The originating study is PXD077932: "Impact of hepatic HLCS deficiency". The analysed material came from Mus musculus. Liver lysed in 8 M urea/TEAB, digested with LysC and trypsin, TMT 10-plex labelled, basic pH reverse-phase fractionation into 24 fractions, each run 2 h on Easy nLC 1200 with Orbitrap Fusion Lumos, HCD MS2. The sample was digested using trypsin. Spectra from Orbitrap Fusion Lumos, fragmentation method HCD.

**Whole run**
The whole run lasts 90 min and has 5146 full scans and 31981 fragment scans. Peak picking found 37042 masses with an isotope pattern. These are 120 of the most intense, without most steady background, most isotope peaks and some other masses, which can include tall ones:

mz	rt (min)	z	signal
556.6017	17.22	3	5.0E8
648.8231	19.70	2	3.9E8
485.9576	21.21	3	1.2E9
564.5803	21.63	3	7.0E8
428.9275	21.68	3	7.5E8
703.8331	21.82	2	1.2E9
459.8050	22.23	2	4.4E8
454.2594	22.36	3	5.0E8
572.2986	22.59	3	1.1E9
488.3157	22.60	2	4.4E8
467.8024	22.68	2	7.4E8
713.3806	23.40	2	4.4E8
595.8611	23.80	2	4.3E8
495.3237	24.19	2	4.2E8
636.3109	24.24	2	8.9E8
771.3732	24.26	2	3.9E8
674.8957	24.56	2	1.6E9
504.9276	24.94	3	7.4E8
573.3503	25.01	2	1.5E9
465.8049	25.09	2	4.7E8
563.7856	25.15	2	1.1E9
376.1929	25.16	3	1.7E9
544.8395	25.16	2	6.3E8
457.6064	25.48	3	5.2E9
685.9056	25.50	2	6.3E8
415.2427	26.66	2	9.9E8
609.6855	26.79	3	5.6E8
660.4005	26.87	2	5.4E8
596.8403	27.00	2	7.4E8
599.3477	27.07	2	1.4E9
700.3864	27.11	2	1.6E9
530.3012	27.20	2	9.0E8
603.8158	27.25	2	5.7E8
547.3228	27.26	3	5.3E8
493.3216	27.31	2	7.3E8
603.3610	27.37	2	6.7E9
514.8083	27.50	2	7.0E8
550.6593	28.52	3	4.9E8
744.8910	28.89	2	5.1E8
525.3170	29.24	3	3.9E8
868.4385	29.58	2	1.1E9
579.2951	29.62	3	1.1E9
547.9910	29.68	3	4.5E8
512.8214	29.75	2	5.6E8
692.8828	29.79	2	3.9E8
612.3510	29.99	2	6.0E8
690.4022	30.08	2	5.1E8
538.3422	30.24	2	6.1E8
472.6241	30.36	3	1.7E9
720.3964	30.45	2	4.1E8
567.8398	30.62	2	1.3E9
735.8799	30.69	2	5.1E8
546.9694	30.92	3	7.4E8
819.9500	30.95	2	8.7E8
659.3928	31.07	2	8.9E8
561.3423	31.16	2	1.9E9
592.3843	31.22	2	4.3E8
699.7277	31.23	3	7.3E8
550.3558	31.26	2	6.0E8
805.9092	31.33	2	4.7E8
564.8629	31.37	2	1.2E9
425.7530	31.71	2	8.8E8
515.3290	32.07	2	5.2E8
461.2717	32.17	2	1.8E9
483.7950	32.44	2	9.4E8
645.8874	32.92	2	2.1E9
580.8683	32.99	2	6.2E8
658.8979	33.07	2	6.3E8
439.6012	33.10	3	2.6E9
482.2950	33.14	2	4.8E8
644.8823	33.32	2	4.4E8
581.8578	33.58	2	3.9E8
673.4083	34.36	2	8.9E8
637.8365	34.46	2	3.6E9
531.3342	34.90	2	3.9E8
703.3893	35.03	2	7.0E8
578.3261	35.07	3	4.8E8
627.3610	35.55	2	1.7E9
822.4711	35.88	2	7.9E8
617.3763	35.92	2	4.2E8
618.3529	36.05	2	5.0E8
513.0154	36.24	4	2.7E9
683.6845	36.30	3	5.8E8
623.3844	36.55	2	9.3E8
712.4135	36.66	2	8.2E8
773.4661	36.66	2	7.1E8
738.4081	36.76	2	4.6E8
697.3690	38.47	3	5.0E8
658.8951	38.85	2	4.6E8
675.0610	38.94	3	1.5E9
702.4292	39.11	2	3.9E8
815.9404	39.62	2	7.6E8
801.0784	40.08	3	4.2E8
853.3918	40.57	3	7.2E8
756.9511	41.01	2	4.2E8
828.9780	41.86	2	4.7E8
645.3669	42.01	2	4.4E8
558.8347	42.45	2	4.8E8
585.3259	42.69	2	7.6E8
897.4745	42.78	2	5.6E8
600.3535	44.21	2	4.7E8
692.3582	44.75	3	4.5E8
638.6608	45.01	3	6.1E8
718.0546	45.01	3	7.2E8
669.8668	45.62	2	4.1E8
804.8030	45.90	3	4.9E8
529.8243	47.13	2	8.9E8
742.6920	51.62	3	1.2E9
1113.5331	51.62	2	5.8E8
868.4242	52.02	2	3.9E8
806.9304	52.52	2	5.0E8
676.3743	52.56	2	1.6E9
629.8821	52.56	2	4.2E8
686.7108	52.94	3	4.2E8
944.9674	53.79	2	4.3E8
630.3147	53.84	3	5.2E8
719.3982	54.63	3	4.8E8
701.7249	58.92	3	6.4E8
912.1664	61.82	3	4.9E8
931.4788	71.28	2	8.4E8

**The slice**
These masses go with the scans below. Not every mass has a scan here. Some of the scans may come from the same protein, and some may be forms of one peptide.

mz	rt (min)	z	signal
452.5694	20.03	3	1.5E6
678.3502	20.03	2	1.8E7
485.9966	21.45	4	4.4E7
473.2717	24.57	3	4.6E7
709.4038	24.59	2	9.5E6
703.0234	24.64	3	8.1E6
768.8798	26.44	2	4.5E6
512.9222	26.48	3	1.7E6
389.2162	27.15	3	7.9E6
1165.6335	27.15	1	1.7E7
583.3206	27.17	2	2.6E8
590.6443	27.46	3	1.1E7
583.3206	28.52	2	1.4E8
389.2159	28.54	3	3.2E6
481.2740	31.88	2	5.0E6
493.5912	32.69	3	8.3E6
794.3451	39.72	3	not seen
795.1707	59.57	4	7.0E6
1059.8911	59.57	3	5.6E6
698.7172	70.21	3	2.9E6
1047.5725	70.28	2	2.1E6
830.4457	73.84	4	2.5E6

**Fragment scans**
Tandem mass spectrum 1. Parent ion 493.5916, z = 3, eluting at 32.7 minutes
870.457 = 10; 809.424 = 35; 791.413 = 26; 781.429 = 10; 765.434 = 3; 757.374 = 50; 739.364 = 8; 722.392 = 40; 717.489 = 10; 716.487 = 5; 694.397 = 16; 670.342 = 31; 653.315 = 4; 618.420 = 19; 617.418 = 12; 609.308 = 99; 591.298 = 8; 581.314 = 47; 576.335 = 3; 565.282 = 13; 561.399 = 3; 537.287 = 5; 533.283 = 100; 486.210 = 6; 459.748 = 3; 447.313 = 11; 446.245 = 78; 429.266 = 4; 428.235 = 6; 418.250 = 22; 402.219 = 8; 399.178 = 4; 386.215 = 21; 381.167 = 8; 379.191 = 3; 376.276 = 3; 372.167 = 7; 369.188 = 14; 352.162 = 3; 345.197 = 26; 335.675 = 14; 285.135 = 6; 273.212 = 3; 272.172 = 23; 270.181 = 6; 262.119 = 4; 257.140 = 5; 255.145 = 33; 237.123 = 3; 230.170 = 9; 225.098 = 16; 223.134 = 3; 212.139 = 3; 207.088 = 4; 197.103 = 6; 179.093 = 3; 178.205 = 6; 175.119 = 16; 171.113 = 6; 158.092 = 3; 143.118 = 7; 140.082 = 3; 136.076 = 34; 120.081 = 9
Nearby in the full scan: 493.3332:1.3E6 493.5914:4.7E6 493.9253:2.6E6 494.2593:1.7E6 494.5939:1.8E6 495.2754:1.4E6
Proposed peptides: {"[TMT6plex]-DTYLSHFNPR": "very strong, 99%"}
Peak labels:
120.081,Imm-F
136.076,Imm-Y
158.092,y1-NH3+
175.119,y1+
197.103,internal-SH-CO
207.088,internal-SH-H2O
225.098,internal-SH
230.170,whole tag
255.145,y2-NH3+
257.140,internal-HF-CO
262.119,internal-FN
272.172,y2+
285.135,internal-HF
335.675,y5++
345.197,b1+
369.188,y3-NH3+
372.167,internal-SHF
379.191,y6++
386.215,y3+
399.178,internal-HFN
418.250,a2+
428.235,b2-H2O+
446.245,b2+
486.210,internal-SHFN
533.283,y4+
581.314,a3+
591.298,b3-H2O+
609.308,b3+
653.315,y5-NH3+
670.342,y5+
694.397,a4+
722.392,b4+
739.364,y6-H2O+
757.374,y6+
781.429,a5+
791.413,b5-H2O+
809.424,b5+
870.457,y7+

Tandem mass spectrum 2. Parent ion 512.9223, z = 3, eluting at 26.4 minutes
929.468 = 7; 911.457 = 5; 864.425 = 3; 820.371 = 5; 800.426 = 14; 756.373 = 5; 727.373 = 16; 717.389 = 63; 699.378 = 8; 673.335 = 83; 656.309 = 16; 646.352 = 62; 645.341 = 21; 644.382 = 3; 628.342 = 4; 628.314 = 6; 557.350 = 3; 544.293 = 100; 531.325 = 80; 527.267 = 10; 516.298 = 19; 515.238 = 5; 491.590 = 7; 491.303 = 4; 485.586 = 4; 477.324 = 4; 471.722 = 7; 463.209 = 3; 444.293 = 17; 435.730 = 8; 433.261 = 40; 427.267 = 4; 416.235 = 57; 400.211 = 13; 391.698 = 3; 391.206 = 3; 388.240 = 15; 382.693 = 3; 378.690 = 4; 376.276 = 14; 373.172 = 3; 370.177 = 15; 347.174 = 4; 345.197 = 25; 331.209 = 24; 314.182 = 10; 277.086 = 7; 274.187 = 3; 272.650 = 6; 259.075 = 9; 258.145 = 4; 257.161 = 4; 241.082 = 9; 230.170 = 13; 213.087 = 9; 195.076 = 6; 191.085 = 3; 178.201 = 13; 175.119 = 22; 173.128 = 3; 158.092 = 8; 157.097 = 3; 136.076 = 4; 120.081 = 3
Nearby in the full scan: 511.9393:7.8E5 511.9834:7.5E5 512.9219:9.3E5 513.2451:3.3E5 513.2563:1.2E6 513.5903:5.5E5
Proposed peptides: {"[TMT6plex]-DAQEM[Oxidation]ADSLGVR": "very strong, 99%"}
Peak labels:
157.097,internal-GV
158.092,y1-NH3+
175.119,y1+
230.170,whole tag
257.161,y2-NH3+
258.145,internal-SLG
259.075,internal-EM[Oxidation]-H2O
274.187,y2+
277.086,internal-EM[Oxidation]
314.182,y3-NH3+
331.209,y3+
345.197,b1+
373.172,internal-DSLG
388.240,a2+
416.235,b2+
427.267,y4-NH3+
444.293,y4+
491.590,precursor-CH4SO+++
516.298,a3+
527.267,b3-NH3+
531.325,y5+
544.293,b3+
628.342,y6-H2O+
645.341,a4+
646.352,y6+
656.309,b4-NH3+
673.335,b4+
699.378,y7-H2O+
717.389,y7+
756.373,b5-CH4SO+
800.426,y8-CH4SO+
820.371,b5+
864.425,y8+
929.468,y9-CH4SO+

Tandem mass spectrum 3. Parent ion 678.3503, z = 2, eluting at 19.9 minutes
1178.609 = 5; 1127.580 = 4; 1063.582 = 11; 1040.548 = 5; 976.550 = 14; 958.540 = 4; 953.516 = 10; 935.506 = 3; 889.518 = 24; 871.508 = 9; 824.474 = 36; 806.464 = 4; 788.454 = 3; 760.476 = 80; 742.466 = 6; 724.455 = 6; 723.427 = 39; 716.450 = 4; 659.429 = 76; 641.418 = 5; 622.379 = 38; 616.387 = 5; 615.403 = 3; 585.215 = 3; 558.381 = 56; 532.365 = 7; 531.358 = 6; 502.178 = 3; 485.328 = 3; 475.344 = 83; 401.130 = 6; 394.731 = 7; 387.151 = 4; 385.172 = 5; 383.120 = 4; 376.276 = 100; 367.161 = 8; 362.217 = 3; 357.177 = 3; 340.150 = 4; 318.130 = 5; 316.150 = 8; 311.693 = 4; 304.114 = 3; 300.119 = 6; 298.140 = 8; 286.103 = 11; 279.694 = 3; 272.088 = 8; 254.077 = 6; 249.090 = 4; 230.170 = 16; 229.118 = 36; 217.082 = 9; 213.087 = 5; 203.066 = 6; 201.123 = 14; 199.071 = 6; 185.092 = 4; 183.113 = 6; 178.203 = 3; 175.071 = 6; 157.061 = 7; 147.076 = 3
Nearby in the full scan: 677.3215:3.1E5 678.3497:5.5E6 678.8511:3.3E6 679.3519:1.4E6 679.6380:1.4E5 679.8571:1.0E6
Proposed peptides: {"LDSSETTM[Oxidation]VK[TMT6plex]": "very strong, 99%"}
Peak labels:
147.076,internal-SS-CO
157.061,internal-SS-H2O
175.071,internal-SS
199.071,internal-SE-H2O
201.123,a2+
203.066,internal-DS
217.082,internal-SE
229.118,b2+
230.170,whole tag
249.090,internal-TM[Oxidation]
286.103,internal-SSE-H2O
298.140,b3-H2O+
300.119,internal-SET-H2O
304.114,internal-SSE
316.150,b3+
318.130,internal-SET
376.276,y1+
385.172,b4-H2O+
475.344,y2+
558.381,y3-CH4SO+
622.379,y3+
659.429,y4-CH4SO+
723.427,y4+
760.476,y5-CH4SO+
806.464,y5-H2O+
824.474,y5+
889.518,y6-CH4SO+
935.506,y6-H2O+
953.516,y6+
976.550,y7-CH4SO+
1040.548,y7+
1063.582,y8-CH4SO+
1127.580,y8+
1178.609,y9-CH4SO+

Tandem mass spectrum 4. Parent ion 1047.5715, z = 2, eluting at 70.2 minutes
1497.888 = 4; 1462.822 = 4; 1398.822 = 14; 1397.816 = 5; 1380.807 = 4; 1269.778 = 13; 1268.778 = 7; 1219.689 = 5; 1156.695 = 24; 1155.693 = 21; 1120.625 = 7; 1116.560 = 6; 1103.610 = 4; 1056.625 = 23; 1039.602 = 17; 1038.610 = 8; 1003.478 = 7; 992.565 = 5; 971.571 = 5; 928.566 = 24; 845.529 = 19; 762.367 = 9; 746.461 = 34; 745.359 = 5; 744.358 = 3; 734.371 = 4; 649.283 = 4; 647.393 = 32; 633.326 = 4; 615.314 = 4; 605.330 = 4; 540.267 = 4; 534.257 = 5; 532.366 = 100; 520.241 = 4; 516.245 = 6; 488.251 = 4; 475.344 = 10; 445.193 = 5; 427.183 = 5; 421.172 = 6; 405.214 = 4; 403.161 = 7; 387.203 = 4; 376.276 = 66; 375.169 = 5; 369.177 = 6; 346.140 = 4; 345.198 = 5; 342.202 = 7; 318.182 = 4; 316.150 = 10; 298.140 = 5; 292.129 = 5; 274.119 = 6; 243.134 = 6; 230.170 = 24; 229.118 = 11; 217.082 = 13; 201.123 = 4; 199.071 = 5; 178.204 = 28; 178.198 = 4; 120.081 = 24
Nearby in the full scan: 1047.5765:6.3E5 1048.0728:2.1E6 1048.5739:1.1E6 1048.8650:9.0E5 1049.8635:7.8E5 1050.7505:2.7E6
Proposed peptides: {"LGFSEVELVQM[Oxidation]VVDGVK[TMT6plex]": "very strong, 99%"}
Peak labels:
120.081,Imm-F
199.071,internal-SE-H2O
201.123,internal-EV-CO
217.082,internal-SE
229.118,internal-EV
230.170,whole tag
243.134,internal-EL
274.119,internal-GFS-H2O
292.129,internal-GFS
298.140,internal-SEV-H2O
316.150,internal-SEV
318.182,b3+
342.202,internal-VEL
375.169,internal-VQM[Oxidation]
376.276,y1+
387.203,b4-H2O+
405.214,b4+
421.172,internal-GFSE
445.193,internal-SEVE
475.344,y2+
488.251,internal-LVQM[Oxidation]
516.245,b5-H2O+
532.366,y3+
534.257,b5+
605.330,a6+
615.314,b6-H2O+
633.326,b6+
647.393,y4+
734.371,a7+
744.358,b7-H2O+
746.461,y5+
762.367,b7+
845.529,y6+
928.566,y7-CH4SO+
992.565,y7+
1056.625,y8-CH4SO+
1120.625,y8+
1155.693,y9-CH4SO+
1156.695,y9-CH4SO+ 13C
1219.689,y9+
1268.778,y10-CH4SO+
1397.816,y11-CH4SO+

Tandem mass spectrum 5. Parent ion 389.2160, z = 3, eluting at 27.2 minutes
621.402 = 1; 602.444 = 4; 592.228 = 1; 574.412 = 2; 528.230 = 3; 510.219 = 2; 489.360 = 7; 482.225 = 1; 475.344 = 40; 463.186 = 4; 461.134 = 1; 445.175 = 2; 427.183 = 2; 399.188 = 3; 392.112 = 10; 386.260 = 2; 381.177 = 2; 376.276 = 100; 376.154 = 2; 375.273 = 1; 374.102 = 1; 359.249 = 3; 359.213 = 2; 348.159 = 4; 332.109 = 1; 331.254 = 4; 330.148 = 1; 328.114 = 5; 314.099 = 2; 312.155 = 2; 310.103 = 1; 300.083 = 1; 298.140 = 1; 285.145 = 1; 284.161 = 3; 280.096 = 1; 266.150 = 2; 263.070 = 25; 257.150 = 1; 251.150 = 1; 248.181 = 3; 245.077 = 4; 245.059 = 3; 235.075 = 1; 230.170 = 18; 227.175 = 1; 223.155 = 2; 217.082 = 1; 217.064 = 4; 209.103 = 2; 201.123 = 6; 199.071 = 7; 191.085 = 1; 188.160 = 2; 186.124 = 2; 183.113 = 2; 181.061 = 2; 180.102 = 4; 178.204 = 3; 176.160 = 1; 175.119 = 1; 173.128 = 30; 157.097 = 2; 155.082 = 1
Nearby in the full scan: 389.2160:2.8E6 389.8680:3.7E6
Proposed peptides: {"SLM[Oxidation]DEVVK[TMT6plex]": "very strong, 99%"}
Peak labels:
173.128,a2+
183.113,b2-H2O+
201.123,b2+
217.082,internal-DE-CO
230.170,whole tag
235.075,internal-M[Oxidation]D-CO
245.077,internal-DE
263.070,internal-M[Oxidation]D
284.161,b3-CH4SO+
330.148,b3-H2O+
348.159,b3+
359.249,y1-NH3+
374.102,internal-M[Oxidation]DE-H2O
376.154,internal-LM[Oxidation]D
376.276,y1+
392.112,internal-M[Oxidation]DE
399.188,b4-CH4SO+
445.175,b4-H2O+
463.186,b4+
475.344,y2+
528.230,b5-CH4SO+
574.412,y3+
592.228,b5+

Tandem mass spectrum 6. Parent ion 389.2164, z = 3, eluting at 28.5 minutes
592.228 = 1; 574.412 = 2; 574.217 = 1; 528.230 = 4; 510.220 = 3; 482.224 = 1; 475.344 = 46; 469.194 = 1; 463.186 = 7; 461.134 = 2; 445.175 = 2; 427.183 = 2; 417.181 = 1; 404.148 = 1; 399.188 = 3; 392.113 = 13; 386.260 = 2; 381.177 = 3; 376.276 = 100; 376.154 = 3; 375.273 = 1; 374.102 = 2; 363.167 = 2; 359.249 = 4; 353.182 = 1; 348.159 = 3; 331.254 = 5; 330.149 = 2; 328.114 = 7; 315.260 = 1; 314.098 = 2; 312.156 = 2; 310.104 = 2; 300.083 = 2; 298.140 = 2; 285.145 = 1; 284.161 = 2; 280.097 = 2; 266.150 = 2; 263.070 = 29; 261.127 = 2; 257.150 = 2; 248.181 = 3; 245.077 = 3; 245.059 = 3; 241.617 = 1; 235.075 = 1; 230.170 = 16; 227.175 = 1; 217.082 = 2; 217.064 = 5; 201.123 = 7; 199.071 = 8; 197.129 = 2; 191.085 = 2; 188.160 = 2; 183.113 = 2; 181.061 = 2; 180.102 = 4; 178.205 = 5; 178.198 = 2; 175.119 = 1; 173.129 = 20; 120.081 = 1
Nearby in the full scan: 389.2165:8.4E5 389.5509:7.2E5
Same precursor as scan 5. Shared peaks include that scan's b2+, b3+, b4+, b5+, y1+, y2+ and y3+.
Proposed peptides: {"SLM[Oxidation]DEVVK[TMT6plex]": "very strong, 99%"}
Peak labels:
173.129,a2+
183.113,b2-H2O+
201.123,b2+
217.082,internal-DE-CO
230.170,whole tag
235.075,internal-M[Oxidation]D-CO
245.077,internal-DE
261.127,internal-LM[Oxidation]
263.070,internal-M[Oxidation]D
284.161,b3-CH4SO+
330.149,b3-H2O+
348.159,b3+
359.249,y1-NH3+
374.102,internal-M[Oxidation]DE-H2O
376.154,internal-LM[Oxidation]D
376.276,y1+
392.113,internal-M[Oxidation]DE
399.188,b4-CH4SO+
445.175,b4-H2O+
463.186,b4+
475.344,y2+
528.230,b5-CH4SO+
574.217,b5-H2O+
574.412,y3+
592.228,b5+

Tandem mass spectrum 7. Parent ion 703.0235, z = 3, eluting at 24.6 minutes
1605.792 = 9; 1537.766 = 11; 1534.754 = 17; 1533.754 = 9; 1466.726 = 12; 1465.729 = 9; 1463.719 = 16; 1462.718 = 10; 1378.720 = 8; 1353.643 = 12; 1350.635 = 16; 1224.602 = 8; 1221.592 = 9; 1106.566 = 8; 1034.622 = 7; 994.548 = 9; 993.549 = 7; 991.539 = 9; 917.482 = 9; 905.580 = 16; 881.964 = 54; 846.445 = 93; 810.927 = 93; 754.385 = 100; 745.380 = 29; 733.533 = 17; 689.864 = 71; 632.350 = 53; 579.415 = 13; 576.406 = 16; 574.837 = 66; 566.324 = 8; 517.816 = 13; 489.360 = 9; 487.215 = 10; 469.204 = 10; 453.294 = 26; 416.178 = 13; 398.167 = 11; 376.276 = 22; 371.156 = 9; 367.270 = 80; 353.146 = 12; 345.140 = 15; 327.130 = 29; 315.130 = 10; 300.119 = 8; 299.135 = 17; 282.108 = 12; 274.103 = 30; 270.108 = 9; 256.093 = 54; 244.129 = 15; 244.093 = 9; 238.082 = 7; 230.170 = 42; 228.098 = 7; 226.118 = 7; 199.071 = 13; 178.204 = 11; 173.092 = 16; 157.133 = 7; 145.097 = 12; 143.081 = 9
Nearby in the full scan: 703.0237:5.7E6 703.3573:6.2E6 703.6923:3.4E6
Proposed peptides: {"GDTAAALEDDNEGDK[TMT6plex]K[TMT6plex]": "very strong, 99%"}
Peak labels:
143.081,internal-AA
145.097,internal-TA-CO
173.092,internal-TA
226.118,internal-TAA-H2O
230.170,whole tag
244.093,internal-NE
244.129,internal-TAA
256.093,b3-H2O+
274.103,b3+
327.130,b4-H2O+
345.140,b4+
367.270,y2++
376.276,y1+
398.167,b5-H2O+
416.178,b5+
453.294,y4++
469.204,b6-H2O+
487.215,b6+
517.816,y5++
566.324,y6-NH3++
574.837,y6++
632.350,y7++
689.864,y8++
733.533,y2+
745.380,y9-H2O++
754.385,y9++
810.927,y10++
846.445,y11++
881.964,y12++
905.580,y4+
917.482,y13++
1034.622,y5+
1378.720,y8+

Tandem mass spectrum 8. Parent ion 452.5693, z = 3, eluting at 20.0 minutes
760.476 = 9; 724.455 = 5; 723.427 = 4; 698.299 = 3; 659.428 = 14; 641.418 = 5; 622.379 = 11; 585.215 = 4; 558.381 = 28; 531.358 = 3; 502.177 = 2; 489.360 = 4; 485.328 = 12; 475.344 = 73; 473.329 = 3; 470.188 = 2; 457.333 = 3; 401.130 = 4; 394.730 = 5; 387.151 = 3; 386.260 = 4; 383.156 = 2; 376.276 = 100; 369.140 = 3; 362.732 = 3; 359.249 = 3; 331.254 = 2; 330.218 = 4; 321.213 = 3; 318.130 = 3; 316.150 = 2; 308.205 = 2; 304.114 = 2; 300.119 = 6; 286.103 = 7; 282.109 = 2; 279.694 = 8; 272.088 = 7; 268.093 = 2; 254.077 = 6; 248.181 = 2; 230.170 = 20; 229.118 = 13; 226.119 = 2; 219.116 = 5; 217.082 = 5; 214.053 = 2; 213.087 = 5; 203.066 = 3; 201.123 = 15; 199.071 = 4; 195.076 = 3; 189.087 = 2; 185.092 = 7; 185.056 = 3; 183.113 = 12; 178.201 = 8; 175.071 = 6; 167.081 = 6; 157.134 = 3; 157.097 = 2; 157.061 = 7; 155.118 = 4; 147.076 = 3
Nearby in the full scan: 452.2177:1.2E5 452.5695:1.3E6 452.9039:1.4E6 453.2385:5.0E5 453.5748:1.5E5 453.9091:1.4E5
Same neutral mass as scan 3, at another charge and at about the same time. Shared peaks include scan 3's b2+, b3+, y1+, y2+, y3+ and y4+.
Proposed peptides: {"LDSSETTM[Oxidation]VK[TMT6plex]": "very strong, 99%"}
Peak labels:
147.076,internal-SS-CO
157.061,internal-SS-H2O
175.071,internal-SS
185.056,internal-DS-H2O
189.087,internal-SE-CO
199.071,internal-SE-H2O
201.123,a2+
203.066,internal-DS
217.082,internal-SE
229.118,b2+
230.170,whole tag
286.103,internal-SSE-H2O
300.119,internal-SET-H2O
304.114,internal-SSE
316.150,b3+
318.130,internal-SET
359.249,y1-NH3+
376.276,y1+
457.333,y2-H2O+
475.344,y2+
558.381,y3-CH4SO+
622.379,y3+
659.428,y4-CH4SO+
723.427,y4+
760.476,y5-CH4SO+

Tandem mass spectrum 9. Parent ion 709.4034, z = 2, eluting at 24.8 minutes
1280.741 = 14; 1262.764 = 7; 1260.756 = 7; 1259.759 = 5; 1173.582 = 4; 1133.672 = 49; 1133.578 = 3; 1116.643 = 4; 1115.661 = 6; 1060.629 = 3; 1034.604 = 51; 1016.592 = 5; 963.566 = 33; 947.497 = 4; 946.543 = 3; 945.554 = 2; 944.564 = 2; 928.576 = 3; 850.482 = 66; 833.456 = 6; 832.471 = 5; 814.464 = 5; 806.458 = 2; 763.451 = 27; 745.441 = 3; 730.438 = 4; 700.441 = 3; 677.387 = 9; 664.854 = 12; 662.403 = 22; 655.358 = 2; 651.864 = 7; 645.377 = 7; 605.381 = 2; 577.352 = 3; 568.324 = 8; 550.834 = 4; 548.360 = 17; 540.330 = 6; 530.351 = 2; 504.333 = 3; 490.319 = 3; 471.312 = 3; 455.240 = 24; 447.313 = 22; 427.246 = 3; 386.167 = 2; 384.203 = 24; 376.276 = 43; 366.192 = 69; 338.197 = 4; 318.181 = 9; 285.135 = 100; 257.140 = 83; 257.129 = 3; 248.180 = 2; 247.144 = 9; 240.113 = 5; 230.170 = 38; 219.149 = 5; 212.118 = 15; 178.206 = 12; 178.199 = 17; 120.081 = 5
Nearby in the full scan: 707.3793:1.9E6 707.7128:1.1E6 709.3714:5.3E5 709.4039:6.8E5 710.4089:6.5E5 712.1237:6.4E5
Proposed peptides: {"HFVALSTNTAK[TMT6plex]": "very strong, 99%"}
Peak labels:
120.081,Imm-F
219.149,internal-FV-CO
230.170,whole tag
247.144,internal-FV
257.140,a2+
285.135,b2+
318.181,internal-FVA
366.192,b3-H2O+
376.276,y1+
384.203,b3+
427.246,a4+
447.313,y2+
455.240,b4+
530.351,y3-H2O+
540.330,a5+
548.360,y3+
568.324,b5+
645.377,y4-NH3+
655.358,b6+
662.403,y4+
745.441,y5-H2O+
763.451,y5+
832.471,y6-H2O+
833.456,y6-NH3+
850.482,y6+
945.554,y7-H2O+
946.543,y7-NH3+
963.566,y7+
1016.592,y8-H2O+
1034.604,y8+
1115.661,y9-H2O+
1116.643,y9-NH3+
1133.672,y9+
1280.741,y10+

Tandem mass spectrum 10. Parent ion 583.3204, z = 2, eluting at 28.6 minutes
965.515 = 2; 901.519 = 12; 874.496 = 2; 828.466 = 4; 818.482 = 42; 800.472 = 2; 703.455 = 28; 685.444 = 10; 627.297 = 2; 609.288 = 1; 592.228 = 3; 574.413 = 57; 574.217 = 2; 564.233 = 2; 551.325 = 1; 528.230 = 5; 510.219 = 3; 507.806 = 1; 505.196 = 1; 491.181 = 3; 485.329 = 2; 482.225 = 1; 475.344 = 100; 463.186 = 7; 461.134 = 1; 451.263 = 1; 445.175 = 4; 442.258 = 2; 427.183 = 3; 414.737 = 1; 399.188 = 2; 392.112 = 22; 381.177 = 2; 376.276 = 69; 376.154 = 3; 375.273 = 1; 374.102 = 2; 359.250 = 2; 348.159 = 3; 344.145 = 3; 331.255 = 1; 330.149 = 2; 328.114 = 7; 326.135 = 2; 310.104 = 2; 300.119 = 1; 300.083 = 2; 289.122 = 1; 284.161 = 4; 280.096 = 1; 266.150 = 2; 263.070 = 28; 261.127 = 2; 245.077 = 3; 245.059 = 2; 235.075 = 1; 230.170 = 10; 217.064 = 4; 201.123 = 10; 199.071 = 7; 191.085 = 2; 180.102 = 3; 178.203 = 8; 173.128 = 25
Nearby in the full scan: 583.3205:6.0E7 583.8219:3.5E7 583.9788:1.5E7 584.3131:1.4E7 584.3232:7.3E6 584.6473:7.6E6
Same neutral mass as scan 5, at another charge. Shared peaks include that scan's b2+, b3+, b4+, b5+, y1+, y2+ and y3+.
Proposed peptides: {"SLM[Oxidation]DEVVK[TMT6plex]": "very strong, 99%"}
Peak labels:
173.128,a2+
201.123,b2+
230.170,whole tag
235.075,internal-M[Oxidation]D-CO
245.077,internal-DE
261.127,internal-LM[Oxidation]
263.070,internal-M[Oxidation]D
284.161,b3-CH4SO+
326.135,internal-DEV-H2O
330.149,b3-H2O+
344.145,internal-DEV
348.159,b3+
359.250,y1-NH3+
374.102,internal-M[Oxidation]DE-H2O
376.154,internal-LM[Oxidation]D
376.276,y1+
392.112,internal-M[Oxidation]DE
399.188,b4-CH4SO+
445.175,b4-H2O+
463.186,b4+
475.344,y2+
491.181,internal-M[Oxidation]DEV
505.196,internal-LM[Oxidation]DE
528.230,b5-CH4SO+
551.325,precursor-CH4SO++
564.233,a5+
574.217,b5-H2O+
574.413,y3+
592.228,b5+
627.297,b6-CH4SO+
685.444,y4-H2O+
703.455,y4+
800.472,y5-H2O+
818.482,y5+
901.519,y6-CH4SO+
965.515,y6+

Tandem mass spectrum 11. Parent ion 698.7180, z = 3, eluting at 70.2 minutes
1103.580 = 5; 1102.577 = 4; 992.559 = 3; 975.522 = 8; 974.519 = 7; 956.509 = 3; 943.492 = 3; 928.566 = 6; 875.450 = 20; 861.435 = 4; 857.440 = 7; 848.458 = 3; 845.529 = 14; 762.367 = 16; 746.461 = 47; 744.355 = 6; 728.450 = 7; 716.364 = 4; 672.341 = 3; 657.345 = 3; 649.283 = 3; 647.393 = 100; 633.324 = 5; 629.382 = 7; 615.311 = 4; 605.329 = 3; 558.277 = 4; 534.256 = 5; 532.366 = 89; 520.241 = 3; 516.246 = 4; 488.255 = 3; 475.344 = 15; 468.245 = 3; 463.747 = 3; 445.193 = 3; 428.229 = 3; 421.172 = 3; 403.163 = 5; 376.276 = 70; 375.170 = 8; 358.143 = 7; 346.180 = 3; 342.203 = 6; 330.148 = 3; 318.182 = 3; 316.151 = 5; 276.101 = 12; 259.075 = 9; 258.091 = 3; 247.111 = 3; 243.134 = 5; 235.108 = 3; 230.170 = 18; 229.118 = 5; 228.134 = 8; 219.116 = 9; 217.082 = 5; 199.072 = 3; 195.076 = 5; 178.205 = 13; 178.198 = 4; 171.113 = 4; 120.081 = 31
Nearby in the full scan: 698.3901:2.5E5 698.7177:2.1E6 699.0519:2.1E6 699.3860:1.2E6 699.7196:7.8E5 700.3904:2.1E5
The same neutral mass as scan 4, at another charge and at about the same time. Shared peaks include scan 4's b7+, y1+, y2+, y3+, y4+, y5+, y6+ and y7+.
Proposed peptides: {"LGFSEVELVQM[Oxidation]VVDGVK[TMT6plex]": "very strong, 99%"}
Peak labels:
120.081,Imm-F
171.113,b2+
199.072,internal-SE-H2O
217.082,internal-SE
219.116,internal-M[Oxidation]V-CO
228.134,internal-VQ
229.118,internal-EV
230.170,whole tag
235.108,internal-FS
243.134,internal-EL
247.111,internal-M[Oxidation]V
276.101,internal-QM[Oxidation]
316.151,internal-SEV
318.182,b3+
342.203,internal-VEL
346.180,internal-M[Oxidation]VV
375.170,internal-VQM[Oxidation]
376.276,y1+
421.172,internal-GFSE
445.193,internal-SEVE
475.344,y2+
488.255,internal-LVQM[Oxidation]
516.246,b5-H2O+
532.366,y3+
534.256,b5+
605.329,a6+
615.311,b6-H2O+
629.382,y4-H2O+
633.324,b6+
647.393,y4+
728.450,y5-H2O+
744.355,b7-H2O+
746.461,y5+
762.367,b7+
845.529,y6+
857.440,b8-H2O+
875.450,b8+
928.566,y7-CH4SO+
956.509,b9-H2O+
974.519,b9+
975.522,b9+ 13C
992.559,y7+
1102.577,b10+
1103.580,b10+ 13C

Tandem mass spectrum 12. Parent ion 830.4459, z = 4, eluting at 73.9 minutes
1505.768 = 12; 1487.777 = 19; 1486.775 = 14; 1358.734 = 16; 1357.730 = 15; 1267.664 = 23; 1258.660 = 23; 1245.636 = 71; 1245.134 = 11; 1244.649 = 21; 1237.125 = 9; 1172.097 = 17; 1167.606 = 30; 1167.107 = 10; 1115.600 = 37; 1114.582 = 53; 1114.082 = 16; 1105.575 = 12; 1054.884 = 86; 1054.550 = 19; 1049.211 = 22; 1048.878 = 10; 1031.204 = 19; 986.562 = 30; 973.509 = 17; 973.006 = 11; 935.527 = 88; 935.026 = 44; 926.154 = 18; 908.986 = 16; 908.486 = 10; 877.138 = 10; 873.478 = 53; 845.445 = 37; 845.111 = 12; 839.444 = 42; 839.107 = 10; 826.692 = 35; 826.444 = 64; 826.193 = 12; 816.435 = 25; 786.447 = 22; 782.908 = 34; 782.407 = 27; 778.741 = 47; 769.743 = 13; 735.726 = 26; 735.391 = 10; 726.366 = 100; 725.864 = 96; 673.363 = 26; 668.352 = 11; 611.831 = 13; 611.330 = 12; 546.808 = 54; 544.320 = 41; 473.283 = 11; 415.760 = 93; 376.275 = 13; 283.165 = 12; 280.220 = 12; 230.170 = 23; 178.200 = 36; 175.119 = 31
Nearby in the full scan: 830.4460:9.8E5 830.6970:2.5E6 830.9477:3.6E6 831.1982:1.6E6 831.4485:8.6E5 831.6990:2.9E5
Proposed peptides: {"[TMT6plex]-K[TMT6plex]QDFDENDILRELEELSLEAQGIR": "very strong, 99%"}
Peak labels:
175.119,y1+
230.170,whole tag
415.760,b3++
473.283,y4+
544.320,y5+
546.808,b5++
611.330,b6++
611.831,b6++ 13C
668.352,b7++
673.363,y6+
725.864,b8++
726.366,b8++ 13C
735.391,b14+++
735.726,b14+++ 13C
782.407,b9++
782.908,b9++ 13C
786.447,y7+
826.193,precursor-NH3++++
845.111,b17+++
873.478,y8+
908.486,b11-NH3++
908.986,b11-NH3++ 13C
935.026,y16++
935.527,y16++ 13C
973.006,b12-NH3++
973.509,b12-NH3++ 13C
986.562,y9+
1048.878,b23+++
1049.211,b23+++ 13C
1105.575,y19-NH3++
1114.082,y19++
1115.600,y10+
1167.107,b15++
1244.649,y11+
1245.134,y21++
1258.660,b17-NH3++
1357.730,y12+
1358.734,y12+ 13C
1486.775,y13+
1487.777,b21++

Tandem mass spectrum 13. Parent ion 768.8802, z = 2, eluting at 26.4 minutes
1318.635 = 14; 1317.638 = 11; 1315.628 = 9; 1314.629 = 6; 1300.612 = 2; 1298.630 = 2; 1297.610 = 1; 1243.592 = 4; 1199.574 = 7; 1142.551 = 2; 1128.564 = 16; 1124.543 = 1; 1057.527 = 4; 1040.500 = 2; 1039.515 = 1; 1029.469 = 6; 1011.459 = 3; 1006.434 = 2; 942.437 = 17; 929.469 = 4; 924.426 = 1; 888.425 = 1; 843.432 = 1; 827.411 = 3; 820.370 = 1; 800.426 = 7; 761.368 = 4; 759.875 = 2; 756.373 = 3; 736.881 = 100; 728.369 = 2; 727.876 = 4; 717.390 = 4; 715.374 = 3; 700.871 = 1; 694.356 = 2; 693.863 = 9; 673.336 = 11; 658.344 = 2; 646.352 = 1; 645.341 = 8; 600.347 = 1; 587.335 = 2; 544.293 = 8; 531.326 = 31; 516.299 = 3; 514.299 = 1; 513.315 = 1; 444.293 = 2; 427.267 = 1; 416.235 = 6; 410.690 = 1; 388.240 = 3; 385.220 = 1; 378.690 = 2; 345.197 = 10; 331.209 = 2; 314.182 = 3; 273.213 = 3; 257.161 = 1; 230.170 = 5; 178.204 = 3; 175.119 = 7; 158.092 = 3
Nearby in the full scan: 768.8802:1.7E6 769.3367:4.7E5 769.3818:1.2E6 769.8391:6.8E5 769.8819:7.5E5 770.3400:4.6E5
Same neutral mass as scan 2, at another charge and at about the same time. Shared peaks include scan 2's b4+, b5+, y1+, y3+, y4+, y5+, y6+ and y7+.
Proposed peptides: {"[TMT6plex]-DAQEM[Oxidation]ADSLGVR": "very strong, 99%"}
Peak labels:
158.092,y1-NH3+
175.119,y1+
230.170,whole tag
257.161,y2-NH3+
314.182,y3-NH3+
331.209,y3+
345.197,b1+
388.240,a2+
416.235,b2+
427.267,y4-NH3+
444.293,y4+
513.315,y5-H2O+
514.299,y5-NH3+
516.299,a3+
531.326,y5+
544.293,b3+
645.341,a4+
646.352,y6+
673.336,b4+
717.390,y7+
736.881,precursor-CH4SO++
756.373,b5-CH4SO+
759.875,precursor-H2O++
800.426,y8-CH4SO+
820.370,b5+
827.411,b6-CH4SO+
929.469,y9-CH4SO+
942.437,b7-CH4SO+
1006.434,b7+
1029.469,b8-CH4SO+
1057.527,y10-CH4SO+
1128.564,y11-CH4SO+
1142.551,b9-CH4SO+
1199.574,b10-CH4SO+

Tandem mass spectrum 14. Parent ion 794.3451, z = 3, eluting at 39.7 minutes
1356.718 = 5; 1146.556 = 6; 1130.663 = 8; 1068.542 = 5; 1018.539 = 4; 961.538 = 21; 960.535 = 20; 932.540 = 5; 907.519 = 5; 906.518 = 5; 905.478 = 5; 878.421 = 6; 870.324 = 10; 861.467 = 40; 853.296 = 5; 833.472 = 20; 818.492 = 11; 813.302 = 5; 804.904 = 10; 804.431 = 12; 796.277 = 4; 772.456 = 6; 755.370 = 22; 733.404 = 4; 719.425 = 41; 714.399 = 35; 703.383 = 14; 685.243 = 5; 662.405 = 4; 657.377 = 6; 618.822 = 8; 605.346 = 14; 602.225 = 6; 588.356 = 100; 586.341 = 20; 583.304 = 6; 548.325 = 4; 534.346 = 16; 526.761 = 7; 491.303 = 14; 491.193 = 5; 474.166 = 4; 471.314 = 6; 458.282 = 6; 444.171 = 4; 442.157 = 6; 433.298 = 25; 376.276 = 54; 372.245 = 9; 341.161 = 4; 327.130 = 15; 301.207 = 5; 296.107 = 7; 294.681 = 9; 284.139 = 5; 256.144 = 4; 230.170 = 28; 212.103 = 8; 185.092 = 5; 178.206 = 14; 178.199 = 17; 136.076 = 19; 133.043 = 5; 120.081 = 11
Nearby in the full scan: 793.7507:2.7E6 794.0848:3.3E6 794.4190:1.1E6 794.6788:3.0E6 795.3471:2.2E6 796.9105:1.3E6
Proposed peptides: {"NPDNDEQGPWC[Carbamidomethyl]YTTDPDK[TMT6plex]": "very strong, 99%"}
Peak labels:
133.043,Imm-C(cam)
136.076,Imm-Y
212.103,b2+
230.170,whole tag
294.681,y3++
327.130,b3+
341.161,internal-GPW
376.276,y1+
442.157,internal-PDND
444.171,internal-PWC[Carbamidomethyl]
491.303,y2+
588.356,y3+
685.243,b6+
703.383,y4+
796.277,b7-NH3+
804.431,y5+
813.302,b7+
853.296,b8-NH3+
870.324,b8+
905.478,y6+
1068.542,y7+

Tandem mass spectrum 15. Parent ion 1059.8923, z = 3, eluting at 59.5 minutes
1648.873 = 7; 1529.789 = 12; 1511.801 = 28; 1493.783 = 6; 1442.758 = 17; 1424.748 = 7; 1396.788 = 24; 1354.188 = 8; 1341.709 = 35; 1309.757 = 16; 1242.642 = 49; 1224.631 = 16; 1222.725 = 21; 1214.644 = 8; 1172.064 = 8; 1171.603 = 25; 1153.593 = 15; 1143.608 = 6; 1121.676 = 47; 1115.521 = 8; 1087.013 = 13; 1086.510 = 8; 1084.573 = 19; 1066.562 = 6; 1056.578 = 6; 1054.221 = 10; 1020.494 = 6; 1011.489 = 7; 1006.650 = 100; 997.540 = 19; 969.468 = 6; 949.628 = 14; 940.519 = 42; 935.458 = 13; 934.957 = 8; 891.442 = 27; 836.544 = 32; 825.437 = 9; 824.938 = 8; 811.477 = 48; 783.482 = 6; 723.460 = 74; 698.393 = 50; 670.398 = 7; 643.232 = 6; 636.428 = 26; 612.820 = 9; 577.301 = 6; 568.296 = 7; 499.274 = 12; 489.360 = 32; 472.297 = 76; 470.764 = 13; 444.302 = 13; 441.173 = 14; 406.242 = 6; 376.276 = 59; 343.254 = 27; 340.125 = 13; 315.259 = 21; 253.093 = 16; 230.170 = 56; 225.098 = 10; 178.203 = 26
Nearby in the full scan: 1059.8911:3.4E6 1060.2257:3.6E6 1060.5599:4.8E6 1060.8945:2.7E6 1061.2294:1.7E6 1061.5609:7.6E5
Proposed peptides: {"[TMT6plex]-IEPELEGSSAVTSHDSSTN[Deamidated]GLISFIK[TMT6plex]": "very strong, 99%"}
Peak labels:
225.098,internal-SH
230.170,whole tag
253.093,internal-HD
315.259,a1+
340.125,internal-SHD
343.254,b1+
376.276,y1+
441.173,internal-TSHD
444.302,a2+
472.297,b2+
489.360,y2+
636.428,y3+
670.398,a4+
698.393,b4+
723.460,y4+
783.482,a5+
811.477,b5+
824.938,y13++
825.437,y13++ 13C
836.544,y5+
891.442,b15++
934.957,b16++
935.458,b16++ 13C
940.519,b6+
949.628,y6+
969.468,b17-H2O++
997.540,b7+
1006.650,y7+
1054.221,precursor-NH3+++
1056.578,a8+
1066.562,b8-H2O+
1084.573,b8+
1086.510,b19++
1087.013,b19++ 13C
1121.676,y8+
1143.608,a9+
1153.593,b9-H2O+
1171.603,b9+
1214.644,a10+
1222.725,y9+
1224.631,b10-H2O+
1242.642,b10+
1309.757,y10+
1341.709,b11+
1396.788,y11+
1424.748,b12-H2O+
1442.758,b12+
1529.789,b13+
1648.873,y13+

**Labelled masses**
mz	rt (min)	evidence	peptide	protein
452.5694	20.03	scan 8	LDSSETTM[Oxidation]VK[TMT6plex]	Sae1
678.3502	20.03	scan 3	LDSSETTM[Oxidation]VK[TMT6plex]	Sae1
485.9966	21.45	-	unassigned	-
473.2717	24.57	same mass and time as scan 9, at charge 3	HFVALSTNTAK[TMT6plex]	Gpi
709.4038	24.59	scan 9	HFVALSTNTAK[TMT6plex]	Gpi
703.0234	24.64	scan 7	GDTAAALEDDNEGDK[TMT6plex]K[TMT6plex]	Eif5b
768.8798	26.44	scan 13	[TMT6plex]-DAQEM[Oxidation]ADSLGVR	Eif5b
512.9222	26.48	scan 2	[TMT6plex]-DAQEM[Oxidation]ADSLGVR	Eif5b
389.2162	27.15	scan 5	SLM[Oxidation]DEVVK[TMT6plex]	Pgk1
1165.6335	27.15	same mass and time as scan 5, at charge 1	SLM[Oxidation]DEVVK[TMT6plex]	Pgk1
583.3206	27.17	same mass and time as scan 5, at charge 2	SLM[Oxidation]DEVVK[TMT6plex]	Pgk1
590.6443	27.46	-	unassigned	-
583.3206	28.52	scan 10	SLM[Oxidation]DEVVK[TMT6plex]	Pgk1
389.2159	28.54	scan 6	SLM[Oxidation]DEVVK[TMT6plex]	Pgk1
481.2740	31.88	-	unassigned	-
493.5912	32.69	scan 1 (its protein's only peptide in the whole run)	[TMT6plex]-DTYLSHFNPR	Nnmt (rests on one peptide)
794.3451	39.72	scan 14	NPDNDEQGPWC[Carbamidomethyl]YTTDPDK[TMT6plex]	Plg
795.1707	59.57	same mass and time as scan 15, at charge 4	[TMT6plex]-IEPELEGSSAVTSHDSSTN[Deamidated]GLISFIK[TMT6plex]	Gpi
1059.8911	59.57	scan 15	[TMT6plex]-IEPELEGSSAVTSHDSSTN[Deamidated]GLISFIK[TMT6plex]	Gpi
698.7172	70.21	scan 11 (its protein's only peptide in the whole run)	LGFSEVELVQM[Oxidation]VVDGVK[TMT6plex]	Ckb (rests on one peptide)
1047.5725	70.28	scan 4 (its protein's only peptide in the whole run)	LGFSEVELVQM[Oxidation]VVDGVK[TMT6plex]	Ckb (rests on one peptide)
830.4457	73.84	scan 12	[TMT6plex]-K[TMT6plex]QDFDENDILRELEELSLEAQGIR	Eif5b

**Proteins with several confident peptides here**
- Scans 2, 7, 12 and 13: 3 peptides of Eukaryotic translation initiation factor 5B (Eif5b, Q05D44). These scans cover residues 50-73, 298-313 and 1040-1051 of its 1216 residues.
- Scans 9 and 15: 2 peptides of Glucose-6-phosphate isomerase (Gpi, P06745). These scans cover residues 242-252 and 525-550 of its 558 residues.